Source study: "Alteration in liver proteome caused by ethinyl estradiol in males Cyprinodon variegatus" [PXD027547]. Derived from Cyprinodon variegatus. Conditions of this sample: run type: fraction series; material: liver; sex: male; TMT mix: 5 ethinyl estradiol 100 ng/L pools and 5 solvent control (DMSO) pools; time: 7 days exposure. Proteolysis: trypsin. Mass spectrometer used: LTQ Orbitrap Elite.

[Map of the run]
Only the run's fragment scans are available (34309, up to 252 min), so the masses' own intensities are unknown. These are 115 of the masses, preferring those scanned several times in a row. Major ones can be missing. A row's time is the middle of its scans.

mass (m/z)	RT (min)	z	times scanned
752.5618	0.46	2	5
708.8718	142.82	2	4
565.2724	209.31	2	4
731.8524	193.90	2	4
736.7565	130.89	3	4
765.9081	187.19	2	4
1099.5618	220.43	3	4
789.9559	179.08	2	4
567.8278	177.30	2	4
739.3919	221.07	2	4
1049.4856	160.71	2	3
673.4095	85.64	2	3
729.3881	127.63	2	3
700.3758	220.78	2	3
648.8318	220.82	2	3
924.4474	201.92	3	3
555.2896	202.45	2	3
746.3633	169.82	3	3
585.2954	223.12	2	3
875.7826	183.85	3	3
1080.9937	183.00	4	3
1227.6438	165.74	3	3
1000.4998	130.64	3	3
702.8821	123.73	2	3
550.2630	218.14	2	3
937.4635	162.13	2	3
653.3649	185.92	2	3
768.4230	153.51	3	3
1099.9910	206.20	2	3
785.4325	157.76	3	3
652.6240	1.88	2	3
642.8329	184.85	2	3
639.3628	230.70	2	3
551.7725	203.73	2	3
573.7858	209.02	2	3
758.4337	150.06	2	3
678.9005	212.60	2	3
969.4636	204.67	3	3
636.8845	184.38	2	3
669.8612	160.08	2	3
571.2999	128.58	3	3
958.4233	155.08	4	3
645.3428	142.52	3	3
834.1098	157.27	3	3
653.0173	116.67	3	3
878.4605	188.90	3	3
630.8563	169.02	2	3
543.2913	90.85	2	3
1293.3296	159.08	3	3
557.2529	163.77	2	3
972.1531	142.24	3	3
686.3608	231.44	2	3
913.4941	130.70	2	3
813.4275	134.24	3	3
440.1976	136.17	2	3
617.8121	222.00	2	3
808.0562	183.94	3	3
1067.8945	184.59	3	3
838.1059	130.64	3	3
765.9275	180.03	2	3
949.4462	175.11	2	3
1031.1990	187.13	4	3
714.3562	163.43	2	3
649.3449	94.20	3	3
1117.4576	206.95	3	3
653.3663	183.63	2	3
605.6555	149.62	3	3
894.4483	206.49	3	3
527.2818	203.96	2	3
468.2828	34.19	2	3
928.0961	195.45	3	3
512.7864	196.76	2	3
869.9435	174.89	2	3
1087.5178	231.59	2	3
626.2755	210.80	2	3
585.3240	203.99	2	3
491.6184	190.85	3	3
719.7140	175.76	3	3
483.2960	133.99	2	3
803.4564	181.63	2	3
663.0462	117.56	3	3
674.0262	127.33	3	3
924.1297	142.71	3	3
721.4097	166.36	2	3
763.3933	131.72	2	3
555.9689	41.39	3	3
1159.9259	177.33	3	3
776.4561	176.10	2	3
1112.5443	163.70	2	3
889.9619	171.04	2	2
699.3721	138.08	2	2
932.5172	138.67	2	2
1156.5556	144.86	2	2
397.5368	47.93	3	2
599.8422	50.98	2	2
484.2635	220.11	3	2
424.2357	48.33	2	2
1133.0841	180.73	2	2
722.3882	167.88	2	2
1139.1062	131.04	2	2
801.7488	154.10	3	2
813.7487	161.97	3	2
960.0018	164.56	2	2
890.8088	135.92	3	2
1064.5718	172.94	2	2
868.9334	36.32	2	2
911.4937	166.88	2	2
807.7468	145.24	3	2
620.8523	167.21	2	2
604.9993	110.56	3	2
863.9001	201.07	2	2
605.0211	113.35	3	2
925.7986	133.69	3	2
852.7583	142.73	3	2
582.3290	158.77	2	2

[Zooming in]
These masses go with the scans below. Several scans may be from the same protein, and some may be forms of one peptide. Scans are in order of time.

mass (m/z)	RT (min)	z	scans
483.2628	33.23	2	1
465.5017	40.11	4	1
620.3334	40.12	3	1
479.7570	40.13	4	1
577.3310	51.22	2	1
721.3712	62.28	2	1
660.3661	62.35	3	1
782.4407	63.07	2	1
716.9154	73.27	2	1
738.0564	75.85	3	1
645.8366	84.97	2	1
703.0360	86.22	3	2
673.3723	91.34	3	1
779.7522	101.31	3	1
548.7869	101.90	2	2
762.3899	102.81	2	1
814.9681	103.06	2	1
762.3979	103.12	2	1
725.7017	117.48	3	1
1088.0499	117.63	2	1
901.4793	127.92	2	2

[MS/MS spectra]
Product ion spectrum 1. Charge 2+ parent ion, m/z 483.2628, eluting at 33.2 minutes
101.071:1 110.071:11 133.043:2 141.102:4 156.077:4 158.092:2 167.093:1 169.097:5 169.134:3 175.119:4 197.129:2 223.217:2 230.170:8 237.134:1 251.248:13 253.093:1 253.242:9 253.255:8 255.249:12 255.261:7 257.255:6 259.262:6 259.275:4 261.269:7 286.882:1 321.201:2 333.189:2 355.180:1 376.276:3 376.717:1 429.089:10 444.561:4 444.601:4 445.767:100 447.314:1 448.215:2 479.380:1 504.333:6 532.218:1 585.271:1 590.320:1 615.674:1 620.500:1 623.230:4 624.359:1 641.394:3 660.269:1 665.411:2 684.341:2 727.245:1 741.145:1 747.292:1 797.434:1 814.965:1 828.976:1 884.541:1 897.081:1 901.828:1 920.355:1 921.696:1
Proposed peptide: not identified

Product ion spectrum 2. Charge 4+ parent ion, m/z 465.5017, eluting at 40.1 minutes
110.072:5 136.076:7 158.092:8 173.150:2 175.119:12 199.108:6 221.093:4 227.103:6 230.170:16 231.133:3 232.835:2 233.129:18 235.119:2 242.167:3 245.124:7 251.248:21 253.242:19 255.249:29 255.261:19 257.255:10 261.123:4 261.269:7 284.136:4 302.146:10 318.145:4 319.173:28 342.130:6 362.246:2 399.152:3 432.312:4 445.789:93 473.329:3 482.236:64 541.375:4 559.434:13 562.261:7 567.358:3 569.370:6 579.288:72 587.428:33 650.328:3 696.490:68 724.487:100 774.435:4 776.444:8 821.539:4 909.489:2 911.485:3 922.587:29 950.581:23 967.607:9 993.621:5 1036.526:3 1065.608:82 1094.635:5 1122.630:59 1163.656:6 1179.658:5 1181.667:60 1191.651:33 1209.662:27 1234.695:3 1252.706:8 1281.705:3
Proposed peptide: [TMT6plex]-K[TMT6plex]HPEDGSAPYGSR
Confidence: very strong
From: Fructose-1,6-bisphosphatase 1 (A0A3Q2C6C7)
Annotation: 110.072 [immonium H] | 136.076 [immonium Y] | 158.092 [y1-NH3] | 175.119 [y1] | 199.108 [int(PE-CO)] | 221.093 [int(YG)] | 227.103 [int(PE)] | 230.170 [whole tag] | 233.129 [int(PY-CO)] | 235.119 [int(HP)] | 242.167 [b2^3+] | 245.124 [y2-NH3] | 261.123 [int(PY)] | 302.146 [y3-NH3] | 318.145 [int(PYG)] | 319.173 [y3] | 342.130 [int(PED)] | 399.152 [int(PEDG)] | 482.236 [y4] | 559.434 [a1] | 562.261 [y5-NH3] | 579.288 [y5] | 587.428 [b1] | 650.328 [y6] | 696.490 [a2] | 724.487 [b2] | 821.539 [b3] | 922.587 [a4] | 950.581 [b4] | 1065.608 [b5] | 1094.635 [a6] | 1122.630 [b6] | 1181.667 [a7] | 1191.651 [b7-H2O] | 1209.662 [b7]

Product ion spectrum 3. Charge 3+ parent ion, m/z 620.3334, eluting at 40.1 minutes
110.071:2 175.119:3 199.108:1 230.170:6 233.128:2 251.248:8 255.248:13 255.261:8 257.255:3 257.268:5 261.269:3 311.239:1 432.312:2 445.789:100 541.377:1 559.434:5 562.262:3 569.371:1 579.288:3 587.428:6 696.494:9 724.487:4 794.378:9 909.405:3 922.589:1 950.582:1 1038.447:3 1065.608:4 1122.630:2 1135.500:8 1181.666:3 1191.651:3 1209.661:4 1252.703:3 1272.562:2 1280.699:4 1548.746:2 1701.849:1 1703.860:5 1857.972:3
Same neutral mass as scan 2, in a different charge state and at about the same time. Shared peaks include scan 2's b1, b2, b4, b5, b6, b7, y1 and y5.
Proposed peptide: [TMT6plex]-K[TMT6plex]HPEDGSAPYGSR
Confidence: very strong
From: Fructose-1,6-bisphosphatase 1 (A0A3Q2C6C7)
Annotation: 110.071 [immonium H] | 175.119 [y1] | 230.170 [whole tag] | 559.434 [a1] | 562.262 [y5-NH3] | 579.288 [y5] | 587.428 [b1] | 696.494 [a2] | 724.487 [b2] | 794.378 [y8] | 909.405 [y9] | 922.589 [a4] | 950.582 [b4] | 1038.447 [y10] | 1065.608 [b5] | 1122.630 [b6] | 1135.500 [y11] | 1181.666 [a7] | 1191.651 [b7-H2O] | 1209.661 [b7] | 1252.703 [a8] | 1272.562 [y12] | 1280.699 [b8]

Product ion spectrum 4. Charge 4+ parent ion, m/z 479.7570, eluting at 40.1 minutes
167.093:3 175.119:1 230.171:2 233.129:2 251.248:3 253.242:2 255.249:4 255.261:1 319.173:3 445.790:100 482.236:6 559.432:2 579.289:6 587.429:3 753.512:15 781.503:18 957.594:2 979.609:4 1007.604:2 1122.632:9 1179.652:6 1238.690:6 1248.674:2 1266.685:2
Compared with scan 3, this peptide measures about 57.02 Da heavier. Shared peaks include that scan's b1, y1 and y5. Shifted by that mass: scan 3's b2 to 781.503, b4 to 1007.604, b5 to 1122.632, b6 to 1179.652, b7 to 1266.685.
Proposed peptide: [TMT6plex]-K[TMT6plex]H[Carbamidomethyl]PEDGSAPYGSR
Confidence: strong
From: Fructose-1,6-bisphosphatase 1 (A0A3Q2C6C7)
Annotation: 175.119 [y1] | 230.171 [whole tag] | 319.173 [y3] | 482.236 [y4] | 559.432 [a1] | 579.289 [y5] | 587.429 [b1] | 753.512 [a2] | 781.503 [b2] | 979.609 [a4] | 1007.604 [b4] | 1122.632 [b5] | 1179.652 [b6] | 1238.690 [a7] | 1248.674 [b7-H2O] | 1266.685 [b7]

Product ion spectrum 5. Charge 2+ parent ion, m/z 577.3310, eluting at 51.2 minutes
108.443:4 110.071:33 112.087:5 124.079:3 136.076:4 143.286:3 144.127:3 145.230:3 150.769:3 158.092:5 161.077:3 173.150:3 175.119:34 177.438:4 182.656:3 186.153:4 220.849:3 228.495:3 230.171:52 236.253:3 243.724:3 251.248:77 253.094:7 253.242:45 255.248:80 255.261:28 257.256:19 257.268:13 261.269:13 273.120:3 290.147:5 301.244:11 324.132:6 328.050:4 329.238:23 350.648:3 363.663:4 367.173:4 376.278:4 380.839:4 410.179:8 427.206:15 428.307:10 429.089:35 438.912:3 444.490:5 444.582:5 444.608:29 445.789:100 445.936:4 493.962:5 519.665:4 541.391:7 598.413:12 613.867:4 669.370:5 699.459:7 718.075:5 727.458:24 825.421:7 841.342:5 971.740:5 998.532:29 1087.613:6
Proposed peptide: [TMT6plex]-VVLGEHDR
Confidence: very strong
From: chymotrypsin (A0A3Q2C965)
Annotation: 110.071 [immonium H] | 112.087 [immonium R-NH3] | 158.092 [y1-NH3] | 175.119 [y1] | 230.171 [whole tag] | 273.120 [y2-NH3] | 290.147 [y2] | 301.244 [a1] | 324.132 [int(GEH)] | 329.238 [b1] | 410.179 [y3-NH3] | 427.206 [y3] | 428.307 [b2] | 541.391 [b3] | 598.413 [b4] | 699.459 [a5] | 727.458 [b5] | 825.421 [y7]

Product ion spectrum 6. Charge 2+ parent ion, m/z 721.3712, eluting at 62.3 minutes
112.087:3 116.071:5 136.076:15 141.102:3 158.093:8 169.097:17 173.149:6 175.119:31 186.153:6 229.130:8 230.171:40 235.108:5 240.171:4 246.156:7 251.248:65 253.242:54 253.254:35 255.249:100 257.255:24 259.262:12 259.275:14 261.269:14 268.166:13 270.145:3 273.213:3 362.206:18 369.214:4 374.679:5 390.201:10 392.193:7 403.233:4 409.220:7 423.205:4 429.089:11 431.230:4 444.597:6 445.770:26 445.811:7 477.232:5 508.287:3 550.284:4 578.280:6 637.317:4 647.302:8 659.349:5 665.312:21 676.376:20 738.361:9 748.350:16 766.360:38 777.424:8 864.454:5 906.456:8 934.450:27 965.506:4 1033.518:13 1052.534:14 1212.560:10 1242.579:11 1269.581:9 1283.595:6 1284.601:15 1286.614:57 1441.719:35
Proposed peptide: [TMT6plex]-C[Carbamidomethyl]STSTPAVYAR
Confidence: very strong
From: chymotrypsin (A0A3Q2C965)
Annotation: 112.087 [immonium R-NH3] | 136.076 [immonium Y] | 158.093 [y1-NH3] | 175.119 [y1] | 229.130 [y2-NH3] | 230.171 [whole tag] | 246.156 [y2] | 268.166 [int(PAV)] | 270.145 [int(TPA)] | 362.206 [a1] | 369.214 [int(TPAV)] | 390.201 [b1] | 392.193 [y3-NH3] | 409.220 [y3] | 431.230 [int(PAVY)] | 477.232 [b2] | 508.287 [y4] | 550.284 [a3] | 578.280 [b3] | 637.317 [a4] | 647.302 [b4-H2O] | 659.349 [y6-NH3] | 665.312 [b4] | 676.376 [y6] | 738.361 [a5] | 748.350 [b5-H2O] | 766.360 [b5] | 777.424 [y7] | 864.454 [y8] | 906.456 [a7] | 934.450 [b7] | 965.506 [y9] | 1033.518 [b8] | 1052.534 [y10]

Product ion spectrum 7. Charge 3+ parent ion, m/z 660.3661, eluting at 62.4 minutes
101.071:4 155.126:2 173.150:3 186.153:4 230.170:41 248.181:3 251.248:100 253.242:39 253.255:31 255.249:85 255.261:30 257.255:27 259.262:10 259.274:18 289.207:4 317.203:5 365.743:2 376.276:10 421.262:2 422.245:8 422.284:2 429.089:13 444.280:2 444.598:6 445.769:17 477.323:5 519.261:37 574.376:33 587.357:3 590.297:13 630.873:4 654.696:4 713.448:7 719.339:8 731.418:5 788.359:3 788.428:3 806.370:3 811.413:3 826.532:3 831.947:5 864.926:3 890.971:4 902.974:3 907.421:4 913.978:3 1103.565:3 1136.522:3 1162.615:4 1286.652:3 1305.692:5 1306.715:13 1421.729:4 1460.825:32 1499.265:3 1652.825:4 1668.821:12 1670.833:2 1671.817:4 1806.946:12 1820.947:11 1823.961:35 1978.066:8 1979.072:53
Proposed peptide: [TMT6plex]-SSN[Deamidated]AESTQTIRPTK[TMT6plex]
Confidence: very strong
From: chymotrypsin (A0A3Q2C965)
Annotation: 101.071 [immonium Q] | 230.170 [whole tag] | 289.207 [a1] | 317.203 [b1] | 365.743 [y4^2+] | 376.276 [y1] | 422.284 [y5^2+] | 477.323 [y2] | 519.261 [b3] | 574.376 [y3] | 587.357 [y8^2+] | 590.297 [b4] | 630.873 [y9^2+] | 654.696 [precursor-NH3^3+] | 713.448 [y4-NH3] | 719.339 [b5] | 788.359 [b6-H2O] | 788.428 [y12^2+] | 806.370 [b6] | 826.532 [y5-NH3] | 831.947 [y13^2+] | 907.421 [b7] | 1136.522 [b9] | 1460.825 [y11] | 1979.072 [precursor]

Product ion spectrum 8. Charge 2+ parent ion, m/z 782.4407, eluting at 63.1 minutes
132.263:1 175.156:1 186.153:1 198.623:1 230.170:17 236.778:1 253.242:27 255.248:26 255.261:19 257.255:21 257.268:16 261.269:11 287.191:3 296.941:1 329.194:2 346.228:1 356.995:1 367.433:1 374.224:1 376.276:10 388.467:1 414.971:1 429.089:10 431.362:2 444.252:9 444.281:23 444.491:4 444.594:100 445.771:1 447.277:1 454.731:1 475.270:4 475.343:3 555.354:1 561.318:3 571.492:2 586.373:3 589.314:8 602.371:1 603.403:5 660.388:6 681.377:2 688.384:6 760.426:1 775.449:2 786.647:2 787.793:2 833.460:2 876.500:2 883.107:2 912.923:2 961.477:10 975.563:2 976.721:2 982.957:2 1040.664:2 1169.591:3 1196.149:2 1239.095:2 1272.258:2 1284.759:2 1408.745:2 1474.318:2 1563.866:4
Proposed peptide: [TMT6plex]-GSTNVTGDQVK[TMT6plex]
Confidence: strong
From: Fructose-1,6-bisphosphatase 1 (A0A3Q2C6C7)
Annotation: 230.170 [whole tag] | 287.191 [b1] | 346.228 [a2] | 374.224 [b2] | 376.276 [y1] | 447.277 [a3] | 475.270 [b3] | 475.343 [y2] | 561.318 [a4] | 586.373 [y3-NH3] | 589.314 [b4] | 603.403 [y3] | 660.388 [a5] | 688.384 [b5] | 775.449 [y5] | 876.500 [y6] | 961.477 [b8] | 975.563 [y7] | 1563.866 [precursor]

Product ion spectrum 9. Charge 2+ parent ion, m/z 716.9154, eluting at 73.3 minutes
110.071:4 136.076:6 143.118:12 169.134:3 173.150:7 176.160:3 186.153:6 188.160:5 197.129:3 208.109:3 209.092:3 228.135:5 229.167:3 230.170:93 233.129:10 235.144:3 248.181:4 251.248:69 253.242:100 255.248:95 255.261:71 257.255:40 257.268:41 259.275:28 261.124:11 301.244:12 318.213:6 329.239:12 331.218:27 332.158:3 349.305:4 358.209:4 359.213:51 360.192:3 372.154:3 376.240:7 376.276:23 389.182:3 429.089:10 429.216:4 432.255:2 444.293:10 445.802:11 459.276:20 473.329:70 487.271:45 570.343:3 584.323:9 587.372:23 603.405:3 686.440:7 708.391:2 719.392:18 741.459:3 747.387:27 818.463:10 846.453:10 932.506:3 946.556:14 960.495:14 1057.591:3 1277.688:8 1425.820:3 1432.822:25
Proposed peptide: [TMT6plex]-EQPYVNPK[TMT6plex]
Confidence: very strong
From: Purple acid phosphatase (A0A3Q2DAN3)
Annotation: 136.076 [immonium Y] | 230.170 [whole tag] | 331.218 [a1] | 359.213 [b1] | 360.192 [int(PYV)] | 376.276 [y1] | 389.182 [int(QPY)] | 459.276 [a2] | 473.329 [y2] | 487.271 [b2] | 570.343 [y3-NH3] | 584.323 [b3] | 587.372 [y3] | 686.440 [y4] | 719.392 [a4] | 747.387 [b4] | 818.463 [a5] | 846.453 [b5] | 932.506 [a6] | 946.556 [y6] | 960.495 [b6] | 1057.591 [y7-NH3] | 1432.822 [precursor]

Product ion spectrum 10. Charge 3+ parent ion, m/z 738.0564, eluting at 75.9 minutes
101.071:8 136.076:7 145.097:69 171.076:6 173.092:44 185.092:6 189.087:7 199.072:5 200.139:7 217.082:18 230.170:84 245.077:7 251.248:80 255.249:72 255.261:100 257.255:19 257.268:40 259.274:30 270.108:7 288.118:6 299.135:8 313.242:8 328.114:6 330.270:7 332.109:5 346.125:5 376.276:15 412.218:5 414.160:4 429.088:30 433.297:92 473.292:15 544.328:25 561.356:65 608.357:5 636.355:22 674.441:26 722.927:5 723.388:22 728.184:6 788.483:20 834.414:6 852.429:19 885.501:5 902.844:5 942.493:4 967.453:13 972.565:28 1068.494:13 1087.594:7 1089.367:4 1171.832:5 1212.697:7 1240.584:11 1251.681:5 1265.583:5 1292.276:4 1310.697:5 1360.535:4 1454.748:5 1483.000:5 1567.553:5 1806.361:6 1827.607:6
Proposed peptide: TATDESYK[TMT6plex]DPSNLQGK[TMT6plex]
Confidence: very strong
From: Spectrin alpha, non-erythrocytic 1 (A0A3Q2CL27)
Annotation: 101.071 [immonium Q] | 136.076 [immonium Y] | 145.097 [a2] | 173.092 [b2] | 230.170 [whole tag] | 270.108 [int(ATD-H2O)] | 288.118 [int(ATD)] | 299.135 [int(PSN)] | 328.114 [int(TDE-H2O)] | 332.109 [int(DES)] | 346.125 [int(TDE)] | 376.276 [y1] | 412.218 [int(PSNL)] | 414.160 [int(DPSN)] | 433.297 [y2] | 544.328 [y3-NH3] | 561.356 [y3] | 608.357 [int(SYK[TMT6plex])] | 636.355 [int(YK[TMT6plex]D)] | 674.441 [y4] | 722.927 [y9^2+] | 723.388 [int(SYK[TMT6plex]D)] | 788.483 [y5] | 972.565 [y7] | 1087.594 [y8] | 1240.584 [b9]

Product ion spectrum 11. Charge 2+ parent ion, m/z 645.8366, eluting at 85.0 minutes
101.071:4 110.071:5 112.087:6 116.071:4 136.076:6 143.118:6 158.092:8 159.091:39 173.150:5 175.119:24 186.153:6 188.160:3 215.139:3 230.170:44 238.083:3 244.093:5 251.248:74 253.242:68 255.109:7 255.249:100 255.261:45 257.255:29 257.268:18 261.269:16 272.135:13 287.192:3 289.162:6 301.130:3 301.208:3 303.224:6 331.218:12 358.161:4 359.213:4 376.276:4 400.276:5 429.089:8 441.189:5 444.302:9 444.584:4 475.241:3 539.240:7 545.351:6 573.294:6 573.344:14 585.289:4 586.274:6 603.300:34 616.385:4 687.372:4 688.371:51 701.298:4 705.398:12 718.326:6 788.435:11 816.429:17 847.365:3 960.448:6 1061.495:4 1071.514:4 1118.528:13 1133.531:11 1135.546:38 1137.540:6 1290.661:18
Proposed peptide: [TMT6plex]-TLEDQWNR
Confidence: very strong
From: Catechol-O-methyltransferase domain containing 1 (A0A3Q2D5G2)
Annotation: 101.071 [immonium Q] | 112.087 [immonium R-NH3] | 158.092 [y1-NH3] | 159.091 [immonium W] | 175.119 [y1] | 230.170 [whole tag] | 272.135 [y2-NH3] | 289.162 [y2] | 303.224 [a1] | 331.218 [b1] | 358.161 [int(LED)] | 444.302 [b2] | 475.241 [y3] | 545.351 [a3] | 573.344 [b3] | 585.289 [y4-H2O] | 586.274 [y4-NH3] | 603.300 [y4] | 688.371 [b4] | 701.298 [y5-NH3] | 718.326 [y5] | 788.435 [a5] | 816.429 [b5] | 847.365 [y6] | 960.448 [y7] | 1290.661 [precursor]

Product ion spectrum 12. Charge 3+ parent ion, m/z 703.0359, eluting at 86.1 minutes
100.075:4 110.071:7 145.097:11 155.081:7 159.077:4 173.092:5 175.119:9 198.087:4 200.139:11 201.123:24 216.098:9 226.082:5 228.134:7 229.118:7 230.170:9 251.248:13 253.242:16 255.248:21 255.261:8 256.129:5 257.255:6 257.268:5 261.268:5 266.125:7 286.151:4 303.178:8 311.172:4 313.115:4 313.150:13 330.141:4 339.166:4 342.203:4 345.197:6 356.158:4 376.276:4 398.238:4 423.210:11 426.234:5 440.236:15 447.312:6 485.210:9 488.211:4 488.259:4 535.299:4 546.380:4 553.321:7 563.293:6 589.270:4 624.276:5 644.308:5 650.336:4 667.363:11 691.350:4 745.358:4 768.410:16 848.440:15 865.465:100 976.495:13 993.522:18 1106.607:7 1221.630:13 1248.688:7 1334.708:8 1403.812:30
Proposed peptide: ATTGSQNILDIQPTNIHQR
Confidence: very strong
From: Fructose-1,6-bisphosphatase 1 (A0A3Q2C6C7)
Annotation: 110.071 [immonium H] | 145.097 [a2] | 155.081 [b2-H2O] | 159.077 [int(TG)] | 173.092 [b2] | 175.119 [y1] | 198.087 [int(SQ-H2O)] | 200.139 [int(NI-CO)] | 201.123 [int(LD-CO)] | 216.098 [int(SQ)] | 228.134 [int(NI)] | 229.118 [int(LD)] | 256.129 [b3-H2O] | 266.125 [int(HQ)] | 286.151 [y2-NH3] | 303.178 [y2] | 313.150 [b4-H2O] | 330.141 [int(SQN)] | 342.203 [int(ILD)] | 423.210 [y3-NH3] | 426.234 [int(PTNI)] | 440.236 [y3] | 488.259 [y8-H2O^2+] | 553.321 [y4] | 563.293 [int(PTNIH)] | 650.336 [y5-NH3] | 667.363 [y5] | 691.350 [int(PTNIHQ)] | 768.410 [y6] | 848.440 [y7-NH3] | 865.465 [y7] | 976.495 [y8-NH3] | 993.522 [y8] | 1106.607 [y9] | 1221.630 [y10] | 1334.708 [y11]

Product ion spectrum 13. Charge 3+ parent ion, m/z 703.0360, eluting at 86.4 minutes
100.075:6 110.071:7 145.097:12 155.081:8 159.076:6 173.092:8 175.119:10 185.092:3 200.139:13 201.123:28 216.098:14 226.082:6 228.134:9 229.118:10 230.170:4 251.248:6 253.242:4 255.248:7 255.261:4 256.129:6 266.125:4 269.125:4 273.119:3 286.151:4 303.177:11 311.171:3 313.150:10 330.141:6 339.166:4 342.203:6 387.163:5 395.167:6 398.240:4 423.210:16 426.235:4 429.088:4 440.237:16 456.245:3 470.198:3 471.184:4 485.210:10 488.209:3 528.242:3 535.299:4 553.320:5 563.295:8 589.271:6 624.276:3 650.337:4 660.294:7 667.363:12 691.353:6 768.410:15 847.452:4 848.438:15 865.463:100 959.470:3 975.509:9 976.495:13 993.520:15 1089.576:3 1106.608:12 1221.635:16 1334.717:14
The same precursor as scan 12 and at about the same time. Shared peaks include scan 12's y4, y5, y6, y7, y8, y9, y10 and y11.
Proposed peptide: ATTGSQNILDIQPTNIHQR
Confidence: very strong
From: Fructose-1,6-bisphosphatase 1 (A0A3Q2C6C7)
Annotation: 110.071 [immonium H] | 145.097 [a2] | 155.081 [b2-H2O] | 159.076 [int(TG)] | 173.092 [b2] | 175.119 [y1] | 200.139 [int(NI-CO)] | 201.123 [int(LD-CO)] | 216.098 [int(SQ)] | 228.134 [int(NI)] | 229.118 [int(LD)] | 256.129 [b3-H2O] | 266.125 [int(HQ)] | 273.119 [int(GSQ)] | 286.151 [y2-NH3] | 303.177 [y2] | 313.150 [b4-H2O] | 330.141 [int(SQN)] | 342.203 [int(ILD)] | 387.163 [int(GSQN)] | 423.210 [y3-NH3] | 426.235 [int(PTNI)] | 440.237 [y3] | 456.245 [int(NILD)] | 528.242 [b6-H2O] | 553.320 [y4] | 563.295 [int(PTNIH)] | 650.337 [y5-NH3] | 660.294 [b7] | 667.363 [y5] | 691.353 [int(PTNIHQ)] | 768.410 [y6] | 847.452 [y7-H2O] | 848.438 [y7-NH3] | 865.463 [y7] | 975.509 [y8-H2O] | 976.495 [y8-NH3] | 993.520 [y8] | 1089.576 [y9-NH3] | 1106.608 [y9] | 1221.635 [y10] | 1334.717 [y11]

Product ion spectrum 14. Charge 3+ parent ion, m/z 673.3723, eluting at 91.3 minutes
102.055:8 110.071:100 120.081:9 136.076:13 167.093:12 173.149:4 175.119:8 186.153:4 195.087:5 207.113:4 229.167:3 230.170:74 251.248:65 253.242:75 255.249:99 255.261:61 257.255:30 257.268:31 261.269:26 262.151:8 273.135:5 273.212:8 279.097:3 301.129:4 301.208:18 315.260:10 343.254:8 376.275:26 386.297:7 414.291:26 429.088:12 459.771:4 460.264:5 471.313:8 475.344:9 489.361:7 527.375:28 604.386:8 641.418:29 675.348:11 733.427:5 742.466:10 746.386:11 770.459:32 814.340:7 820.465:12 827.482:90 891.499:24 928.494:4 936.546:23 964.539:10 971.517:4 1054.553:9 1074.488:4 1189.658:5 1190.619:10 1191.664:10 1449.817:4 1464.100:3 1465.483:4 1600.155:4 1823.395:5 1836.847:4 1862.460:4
Proposed peptide: [TMT6plex]-ALLNEGHYASEEVK[TMT6plex]
Confidence: very strong
From: Spectrin alpha, non-erythrocytic 1 (A0A3Q2CL27)
Annotation: 102.055 [immonium E] | 110.071 [immonium H] | 136.076 [immonium Y] | 230.170 [whole tag] | 273.212 [a1] | 301.208 [b1] | 376.275 [y1] | 386.297 [a2] | 414.291 [b2] | 475.344 [y2] | 527.375 [b3] | 604.386 [y3] | 641.418 [b4] | 733.427 [y4] | 742.466 [a5] | 770.459 [b5] | 820.465 [y5] | 827.482 [b6] | 891.499 [y6] | 936.546 [a7] | 964.539 [b7] | 1054.553 [y7]

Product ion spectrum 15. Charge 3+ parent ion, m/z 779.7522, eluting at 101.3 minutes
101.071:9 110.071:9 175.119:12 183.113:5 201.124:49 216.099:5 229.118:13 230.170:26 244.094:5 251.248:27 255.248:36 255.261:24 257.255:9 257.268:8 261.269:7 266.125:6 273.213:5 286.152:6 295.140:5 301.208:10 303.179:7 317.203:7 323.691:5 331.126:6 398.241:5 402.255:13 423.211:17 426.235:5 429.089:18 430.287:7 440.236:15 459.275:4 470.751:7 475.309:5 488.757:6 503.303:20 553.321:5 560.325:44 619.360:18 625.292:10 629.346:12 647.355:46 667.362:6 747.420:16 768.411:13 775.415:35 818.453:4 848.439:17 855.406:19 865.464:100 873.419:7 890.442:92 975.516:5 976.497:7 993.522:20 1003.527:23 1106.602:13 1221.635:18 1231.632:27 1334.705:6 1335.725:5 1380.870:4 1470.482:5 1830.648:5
Compared with scan 13, this peptide measures about 230.15 Da heavier. Recurring here: scan 13's y3, y4, y5, y6, y7, y8, y9 and y10. Shifted by that mass: that scan's b7 to 890.442.
Proposed peptide: [TMT6plex]-ATTGSQN[Deamidated]ILDIQPTNIHQR
Confidence: very strong
From: Fructose-1,6-bisphosphatase 1 (A0A3Q2C6C7)
Annotation: 101.071 [immonium Q] | 110.071 [immonium H] | 175.119 [y1] | 201.124 [int(N[Deamidated]I-CO)] | 216.099 [int(SQ)] | 229.118 [int(N[Deamidated]I)] | 230.170 [whole tag] | 244.094 [int(QN[Deamidated])] | 266.125 [int(HQ)] | 273.213 [a1] | 286.152 [y2-NH3] | 301.208 [b1] | 303.179 [y2] | 331.126 [int(SQN[Deamidated])] | 402.255 [b2] | 423.211 [y3-NH3] | 426.235 [int(PTNI)] | 440.236 [y3] | 475.309 [a3] | 488.757 [y8-NH3^2+] | 503.303 [b3] | 553.321 [y4] | 560.325 [b4] | 619.360 [a5] | 629.346 [b5-H2O] | 647.355 [b5] | 667.362 [y5] | 747.420 [a6] | 768.411 [y6] | 775.415 [b6] | 848.439 [y7-NH3] | 865.464 [y7] | 873.419 [b7-NH3] | 890.442 [b7] | 975.516 [y8-H2O] | 976.497 [y8-NH3] | 993.522 [y8] | 1003.527 [b8] | 1106.602 [y9] | 1221.635 [y10] | 1231.632 [b10]

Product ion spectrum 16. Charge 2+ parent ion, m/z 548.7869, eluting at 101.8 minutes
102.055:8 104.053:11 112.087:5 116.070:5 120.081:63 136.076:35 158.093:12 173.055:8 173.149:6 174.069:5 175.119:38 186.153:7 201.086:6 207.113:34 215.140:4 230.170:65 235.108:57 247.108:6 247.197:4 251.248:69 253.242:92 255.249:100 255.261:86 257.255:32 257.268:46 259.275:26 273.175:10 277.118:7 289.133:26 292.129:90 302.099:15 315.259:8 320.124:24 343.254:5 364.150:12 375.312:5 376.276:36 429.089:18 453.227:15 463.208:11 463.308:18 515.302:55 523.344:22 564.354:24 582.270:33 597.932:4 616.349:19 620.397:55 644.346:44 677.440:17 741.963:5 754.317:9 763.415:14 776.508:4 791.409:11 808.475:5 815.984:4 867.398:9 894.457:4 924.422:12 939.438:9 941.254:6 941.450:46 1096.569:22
Proposed peptide: [TMT6plex]-IGDEFMR
Confidence: very strong
From: Purple acid phosphatase (A0A3Q2DAN3)
Annotation: 102.055 [immonium E] | 104.053 [immonium M] | 112.087 [immonium R-NH3] | 120.081 [immonium F] | 158.093 [y1-NH3] | 175.119 [y1] | 230.170 [whole tag] | 289.133 [y2-NH3] | 302.099 [int(GDE)] | 315.259 [a1] | 343.254 [b1] | 453.227 [y3] | 515.302 [b3] | 582.270 [y4] | 616.349 [a4] | 644.346 [b4] | 754.317 [y6] | 763.415 [a5] | 791.409 [b5] | 1096.569 [precursor]

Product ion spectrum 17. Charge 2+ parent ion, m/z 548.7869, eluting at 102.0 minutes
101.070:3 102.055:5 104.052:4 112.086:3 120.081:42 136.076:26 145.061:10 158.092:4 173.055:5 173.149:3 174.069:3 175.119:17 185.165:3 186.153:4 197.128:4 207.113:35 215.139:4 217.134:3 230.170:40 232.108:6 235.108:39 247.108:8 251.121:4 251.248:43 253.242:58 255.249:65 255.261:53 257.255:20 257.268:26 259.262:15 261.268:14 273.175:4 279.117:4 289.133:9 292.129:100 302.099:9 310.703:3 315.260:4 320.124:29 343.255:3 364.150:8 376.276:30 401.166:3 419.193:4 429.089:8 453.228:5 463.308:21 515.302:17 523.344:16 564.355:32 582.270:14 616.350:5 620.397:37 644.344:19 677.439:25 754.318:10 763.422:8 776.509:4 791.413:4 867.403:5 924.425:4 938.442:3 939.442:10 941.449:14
Same precursor as scan 16 and at about the same time. Shared peaks include scan 16's b1, b3, b4, b5, y1, y3, y4 and y6.
Proposed peptide: [TMT6plex]-IGDEFMR
Confidence: strong
From: Purple acid phosphatase (A0A3Q2DAN3)
Annotation: 102.055 [immonium E] | 104.052 [immonium M] | 112.086 [immonium R-NH3] | 120.081 [immonium F] | 158.092 [y1-NH3] | 175.119 [y1] | 230.170 [whole tag] | 289.133 [y2-NH3] | 315.260 [a1] | 343.255 [b1] | 453.228 [y3] | 515.302 [b3] | 582.270 [y4] | 616.350 [a4] | 644.344 [b4] | 754.318 [y6] | 763.422 [a5] | 791.413 [b5]

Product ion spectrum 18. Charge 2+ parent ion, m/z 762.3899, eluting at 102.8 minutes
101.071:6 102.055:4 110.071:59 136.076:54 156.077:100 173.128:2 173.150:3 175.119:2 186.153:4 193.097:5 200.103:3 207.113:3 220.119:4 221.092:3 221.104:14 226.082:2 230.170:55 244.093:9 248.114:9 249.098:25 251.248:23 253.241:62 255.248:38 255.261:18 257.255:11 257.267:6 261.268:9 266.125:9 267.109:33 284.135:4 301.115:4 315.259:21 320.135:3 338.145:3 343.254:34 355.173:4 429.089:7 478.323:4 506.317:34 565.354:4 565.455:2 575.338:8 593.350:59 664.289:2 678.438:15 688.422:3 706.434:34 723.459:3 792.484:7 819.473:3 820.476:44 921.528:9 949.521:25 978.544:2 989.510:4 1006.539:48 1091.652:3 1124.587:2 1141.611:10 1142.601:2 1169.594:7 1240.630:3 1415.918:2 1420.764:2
Proposed peptide: [TMT6plex]-IYSLNEGYAQH
Confidence: very strong
From: Fructose-1,6-bisphosphatase 1 (A0A3Q2C6C7)
Annotation: 101.071 [immonium Q] | 102.055 [immonium E] | 110.071 [immonium H] | 136.076 [immonium Y] | 156.077 [y1] | 193.097 [int(GY-CO)] | 200.103 [int(AQ)] | 221.092 [int(GY)] | 226.082 [int(NE-H2O)] | 230.170 [whole tag] | 244.093 [int(NE)] | 266.125 [y2-H2O] | 267.109 [y2-NH3] | 284.135 [y2] | 301.115 [int(NEG)] | 315.259 [a1] | 338.145 [y3-NH3] | 343.254 [b1] | 355.173 [y3] | 478.323 [a2] | 506.317 [b2] | 565.354 [a3] | 575.338 [b3-H2O] | 593.350 [b3] | 678.438 [a4] | 688.422 [b4-H2O] | 706.434 [b4] | 792.484 [a5] | 820.476 [b5] | 921.528 [a6] | 949.521 [b6] | 978.544 [a7] | 989.510 [b7-NH3] | 1006.539 [b7] | 1141.611 [a8] | 1169.594 [b8]

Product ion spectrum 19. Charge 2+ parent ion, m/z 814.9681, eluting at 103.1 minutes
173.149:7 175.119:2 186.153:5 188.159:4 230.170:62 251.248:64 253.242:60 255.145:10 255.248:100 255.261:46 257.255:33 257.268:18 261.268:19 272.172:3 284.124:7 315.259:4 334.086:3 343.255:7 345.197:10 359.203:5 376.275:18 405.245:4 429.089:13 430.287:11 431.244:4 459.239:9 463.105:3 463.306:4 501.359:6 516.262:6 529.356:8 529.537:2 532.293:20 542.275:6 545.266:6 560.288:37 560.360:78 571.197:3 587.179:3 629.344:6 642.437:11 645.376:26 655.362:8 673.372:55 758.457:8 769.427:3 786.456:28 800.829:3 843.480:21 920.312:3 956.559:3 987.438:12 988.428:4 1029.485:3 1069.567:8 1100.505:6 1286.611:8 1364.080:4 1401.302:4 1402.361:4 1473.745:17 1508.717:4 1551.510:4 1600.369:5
Proposed peptide: [TMT6plex]-DNTLLPADPSK[TMT6plex]
Confidence: very strong
From: Junctional adhesion molecule A (A0A3Q2EJB5)
Annotation: 230.170 [whole tag] | 284.124 [int(PAD)] | 345.197 [b1] | 376.275 [y1] | 431.244 [a2] | 459.239 [b2] | 463.306 [y2] | 532.293 [a3] | 542.275 [b3-H2O] | 560.288 [b3] | 560.360 [y3] | 645.376 [a4] | 655.362 [b4-H2O] | 673.372 [b4] | 758.457 [a5] | 769.427 [b5-NH3] | 786.456 [b5] | 843.480 [y6] | 956.559 [y7] | 1069.567 [b8]

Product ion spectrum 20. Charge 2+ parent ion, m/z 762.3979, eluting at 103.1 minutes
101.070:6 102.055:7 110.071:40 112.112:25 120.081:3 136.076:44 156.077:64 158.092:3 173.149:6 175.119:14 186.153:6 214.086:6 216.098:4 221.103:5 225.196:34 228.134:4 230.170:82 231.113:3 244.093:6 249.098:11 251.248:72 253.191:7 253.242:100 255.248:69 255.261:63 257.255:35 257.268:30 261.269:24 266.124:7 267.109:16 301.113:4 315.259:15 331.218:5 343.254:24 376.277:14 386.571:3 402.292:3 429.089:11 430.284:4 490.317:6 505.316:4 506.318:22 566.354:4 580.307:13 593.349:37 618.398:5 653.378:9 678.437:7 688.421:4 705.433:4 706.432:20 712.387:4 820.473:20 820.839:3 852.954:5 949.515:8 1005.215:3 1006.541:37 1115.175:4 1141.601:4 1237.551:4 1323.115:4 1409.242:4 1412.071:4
Same precursor as scan 18 and at about the same time. Recurring here: scan 18's b1, b2, b3, b4, b5, b6, b7 and y1.
Proposed peptide: [TMT6plex]-IYSLNEGYAQH
Confidence: strong
From: Fructose-1,6-bisphosphatase 1 (A0A3Q2C6C7)
Annotation: 101.070 [immonium Q] | 102.055 [immonium E] | 110.071 [immonium H] | 136.076 [immonium Y] | 156.077 [y1] | 230.170 [whole tag] | 266.124 [y2-H2O] | 267.109 [y2-NH3] | 301.113 [int(NEG)] | 315.259 [a1] | 343.254 [b1] | 506.318 [b2] | 593.349 [b3] | 678.437 [a4] | 688.421 [b4-H2O] | 706.432 [b4] | 820.473 [b5] | 949.515 [b6] | 1006.541 [b7]

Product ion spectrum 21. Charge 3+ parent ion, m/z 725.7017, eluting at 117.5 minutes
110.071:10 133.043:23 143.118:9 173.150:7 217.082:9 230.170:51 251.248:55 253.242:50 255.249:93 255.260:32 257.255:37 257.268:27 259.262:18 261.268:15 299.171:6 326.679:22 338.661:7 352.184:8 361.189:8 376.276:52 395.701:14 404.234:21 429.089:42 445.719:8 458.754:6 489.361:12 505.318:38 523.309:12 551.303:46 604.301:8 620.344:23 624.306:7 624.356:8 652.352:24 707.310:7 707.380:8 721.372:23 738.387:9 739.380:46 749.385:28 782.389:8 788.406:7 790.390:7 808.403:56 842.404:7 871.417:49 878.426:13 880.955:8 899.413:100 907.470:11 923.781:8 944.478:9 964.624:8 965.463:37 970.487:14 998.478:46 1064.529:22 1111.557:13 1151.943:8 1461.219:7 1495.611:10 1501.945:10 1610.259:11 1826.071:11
Proposed peptide: [TMT6plex]-SSFTSC[Carbamidomethyl]VLVSEEDEK[TMT6plex]
Confidence: very strong
From: Fructose-1,6-bisphosphatase 1 (A0A3Q2C6C7)
Annotation: 133.043 [immonium C(cam)] | 230.170 [whole tag] | 376.276 [y1] | 404.234 [b2] | 505.318 [y2] | 523.309 [a3] | 551.303 [b3] | 620.344 [y3] | 624.356 [a4] | 652.352 [b4] | 721.372 [b5-H2O] | 739.380 [b5] | 749.385 [y4] | 871.417 [a6] | 878.426 [y5] | 899.413 [b6] | 965.463 [y6] | 970.487 [a7] | 998.478 [b7] | 1064.529 [y7] | 1111.557 [b8]

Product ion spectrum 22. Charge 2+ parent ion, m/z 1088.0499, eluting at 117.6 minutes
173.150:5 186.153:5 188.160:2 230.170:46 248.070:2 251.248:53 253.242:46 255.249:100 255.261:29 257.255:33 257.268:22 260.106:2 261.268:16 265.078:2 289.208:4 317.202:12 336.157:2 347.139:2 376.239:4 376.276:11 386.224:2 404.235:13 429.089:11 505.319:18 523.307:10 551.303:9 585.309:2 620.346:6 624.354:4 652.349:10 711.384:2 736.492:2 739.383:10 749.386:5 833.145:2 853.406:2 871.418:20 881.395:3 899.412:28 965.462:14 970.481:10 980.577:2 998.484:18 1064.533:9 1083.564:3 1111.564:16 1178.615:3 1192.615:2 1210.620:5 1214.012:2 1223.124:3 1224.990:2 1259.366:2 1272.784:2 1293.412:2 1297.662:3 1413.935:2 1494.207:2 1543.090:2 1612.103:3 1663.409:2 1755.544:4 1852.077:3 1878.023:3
The same neutral mass as scan 21, in a different charge state and at about the same time. The peaks in common include that scan's b7, b8, y1, y2, y3, y4, y6 and y7.
Proposed peptide: [TMT6plex]-SSFTSC[Carbamidomethyl]VLVSEEDEK[TMT6plex]
Confidence: very strong
From: Fructose-1,6-bisphosphatase 1 (A0A3Q2C6C7)
Annotation: 230.170 [whole tag] | 289.208 [a1] | 317.202 [b1] | 336.157 [int(SFT)] | 347.139 [int(SC[Carbamidomethyl]V)] | 376.239 [a2] | 376.276 [y1] | 386.224 [b2-H2O] | 404.235 [b2] | 505.319 [y2] | 523.307 [a3] | 551.303 [b3] | 620.346 [y3] | 624.354 [a4] | 652.349 [b4] | 711.384 [a5] | 739.383 [b5] | 749.386 [y4] | 871.418 [a6] | 881.395 [b6-H2O] | 899.412 [b6] | 965.462 [y6] | 970.481 [a7] | 998.484 [b7] | 1064.533 [y7] | 1083.564 [a8] | 1111.564 [b8] | 1192.615 [b9-H2O] | 1210.620 [b9] | 1297.662 [b10]

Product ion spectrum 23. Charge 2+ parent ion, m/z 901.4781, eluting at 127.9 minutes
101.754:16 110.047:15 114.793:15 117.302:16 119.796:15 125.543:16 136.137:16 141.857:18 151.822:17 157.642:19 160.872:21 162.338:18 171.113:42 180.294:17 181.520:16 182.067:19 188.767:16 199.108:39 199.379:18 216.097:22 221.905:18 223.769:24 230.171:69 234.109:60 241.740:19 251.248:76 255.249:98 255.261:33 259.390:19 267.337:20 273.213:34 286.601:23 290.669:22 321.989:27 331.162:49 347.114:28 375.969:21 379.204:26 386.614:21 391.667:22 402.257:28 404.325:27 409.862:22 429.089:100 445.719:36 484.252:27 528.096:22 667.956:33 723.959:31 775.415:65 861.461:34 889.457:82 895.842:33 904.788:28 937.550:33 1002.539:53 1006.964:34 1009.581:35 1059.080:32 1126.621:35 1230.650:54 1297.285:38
Proposed peptide: [TMT6plex]-ATTGSQNILDIQPTN
Confidence: very strong
From: Fructose-1,6-bisphosphatase 1 (A0A3Q2C6C7)
Annotation: 216.097 [y2-H2O] | 230.171 [whole tag] | 234.109 [y2] | 273.213 [a1] | 331.162 [y3] | 402.257 [b2] | 775.415 [b6] | 861.461 [a7] | 889.457 [b7] | 1002.539 [b8] | 1230.650 [b10]

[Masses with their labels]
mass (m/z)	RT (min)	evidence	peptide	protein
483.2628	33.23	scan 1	no label	-
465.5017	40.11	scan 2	[TMT6plex]-K[TMT6plex]HPEDGSAPYGSR	Fructose-1,6-bisphosphatase 1 (A0A3Q2C6C7)
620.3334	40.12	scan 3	[TMT6plex]-K[TMT6plex]HPEDGSAPYGSR	Fructose-1,6-bisphosphatase 1 (A0A3Q2C6C7)
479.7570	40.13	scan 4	[TMT6plex]-K[TMT6plex]H[Carbamidomethyl]PEDGSAPYGSR	Fructose-1,6-bisphosphatase 1 (A0A3Q2C6C7)
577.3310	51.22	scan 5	[TMT6plex]-VVLGEHDR	chymotrypsin (A0A3Q2C965)
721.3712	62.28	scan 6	[TMT6plex]-C[Carbamidomethyl]STSTPAVYAR	chymotrypsin (A0A3Q2C965)
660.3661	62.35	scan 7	[TMT6plex]-SSN[Deamidated]AESTQTIRPTK[TMT6plex]	chymotrypsin (A0A3Q2C965)
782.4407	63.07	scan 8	[TMT6plex]-GSTNVTGDQVK[TMT6plex]	Fructose-1,6-bisphosphatase 1 (A0A3Q2C6C7)
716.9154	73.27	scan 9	[TMT6plex]-EQPYVNPK[TMT6plex]	Purple acid phosphatase (A0A3Q2DAN3)
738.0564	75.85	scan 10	TATDESYK[TMT6plex]DPSNLQGK[TMT6plex]	Spectrin alpha, non-erythrocytic 1 (A0A3Q2CL27)
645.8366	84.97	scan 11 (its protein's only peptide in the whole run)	[TMT6plex]-TLEDQWNR	Catechol-O-methyltransferase domain containing 1 (A0A3Q2D5G2) (rests on one peptide)
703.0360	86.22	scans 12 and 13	ATTGSQNILDIQPTNIHQR	Fructose-1,6-bisphosphatase 1 (A0A3Q2C6C7)
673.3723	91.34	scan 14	[TMT6plex]-ALLNEGHYASEEVK[TMT6plex]	Spectrin alpha, non-erythrocytic 1 (A0A3Q2CL27)
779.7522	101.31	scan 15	[TMT6plex]-ATTGSQN[Deamidated]ILDIQPTNIHQR	Fructose-1,6-bisphosphatase 1 (A0A3Q2C6C7)
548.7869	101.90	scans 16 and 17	[TMT6plex]-IGDEFMR	Purple acid phosphatase (A0A3Q2DAN3)
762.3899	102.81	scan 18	[TMT6plex]-IYSLNEGYAQH	Fructose-1,6-bisphosphatase 1 (A0A3Q2C6C7)
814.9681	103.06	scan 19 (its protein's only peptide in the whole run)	[TMT6plex]-DNTLLPADPSK[TMT6plex]	Junctional adhesion molecule A (A0A3Q2EJB5) (rests on one peptide)
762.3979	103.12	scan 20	[TMT6plex]-IYSLNEGYAQH	Fructose-1,6-bisphosphatase 1 (A0A3Q2C6C7)
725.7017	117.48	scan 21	[TMT6plex]-SSFTSC[Carbamidomethyl]VLVSEEDEK[TMT6plex]	Fructose-1,6-bisphosphatase 1 (A0A3Q2C6C7)
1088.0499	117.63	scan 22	[TMT6plex]-SSFTSC[Carbamidomethyl]VLVSEEDEK[TMT6plex]	Fructose-1,6-bisphosphatase 1 (A0A3Q2C6C7)
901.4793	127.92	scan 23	[TMT6plex]-ATTGSQNILDIQPTN	Fructose-1,6-bisphosphatase 1 (A0A3Q2C6C7)

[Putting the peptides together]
- Scans 2, 3, 4, 8, 12, 13, 15, 18, 20, 21, 22 and 23: 6 peptides of Fructose-1,6-bisphosphatase 1 (A0A3Q2C6C7). These scans cover residues 85-95, 111-125, 232-242, 255-267 and 319-337 of its 360 residues.
- Scans 5, 6 and 7: 3 peptides of chymotrypsin (A0A3Q2C965). These scans cover residues 84-105 and 238-248 of its 263 residues.
- Scans 9, 16 and 17: 2 peptides of Purple acid phosphatase (A0A3Q2DAN3). These scans cover residues 202-208 and 379-386 of its 466 residues.
- Scans 10 and 14: 2 peptides of Spectrin alpha, non-erythrocytic 1 (A0A3Q2CL27). These scans cover residues 166-179 and 335-350 of its 453 residues.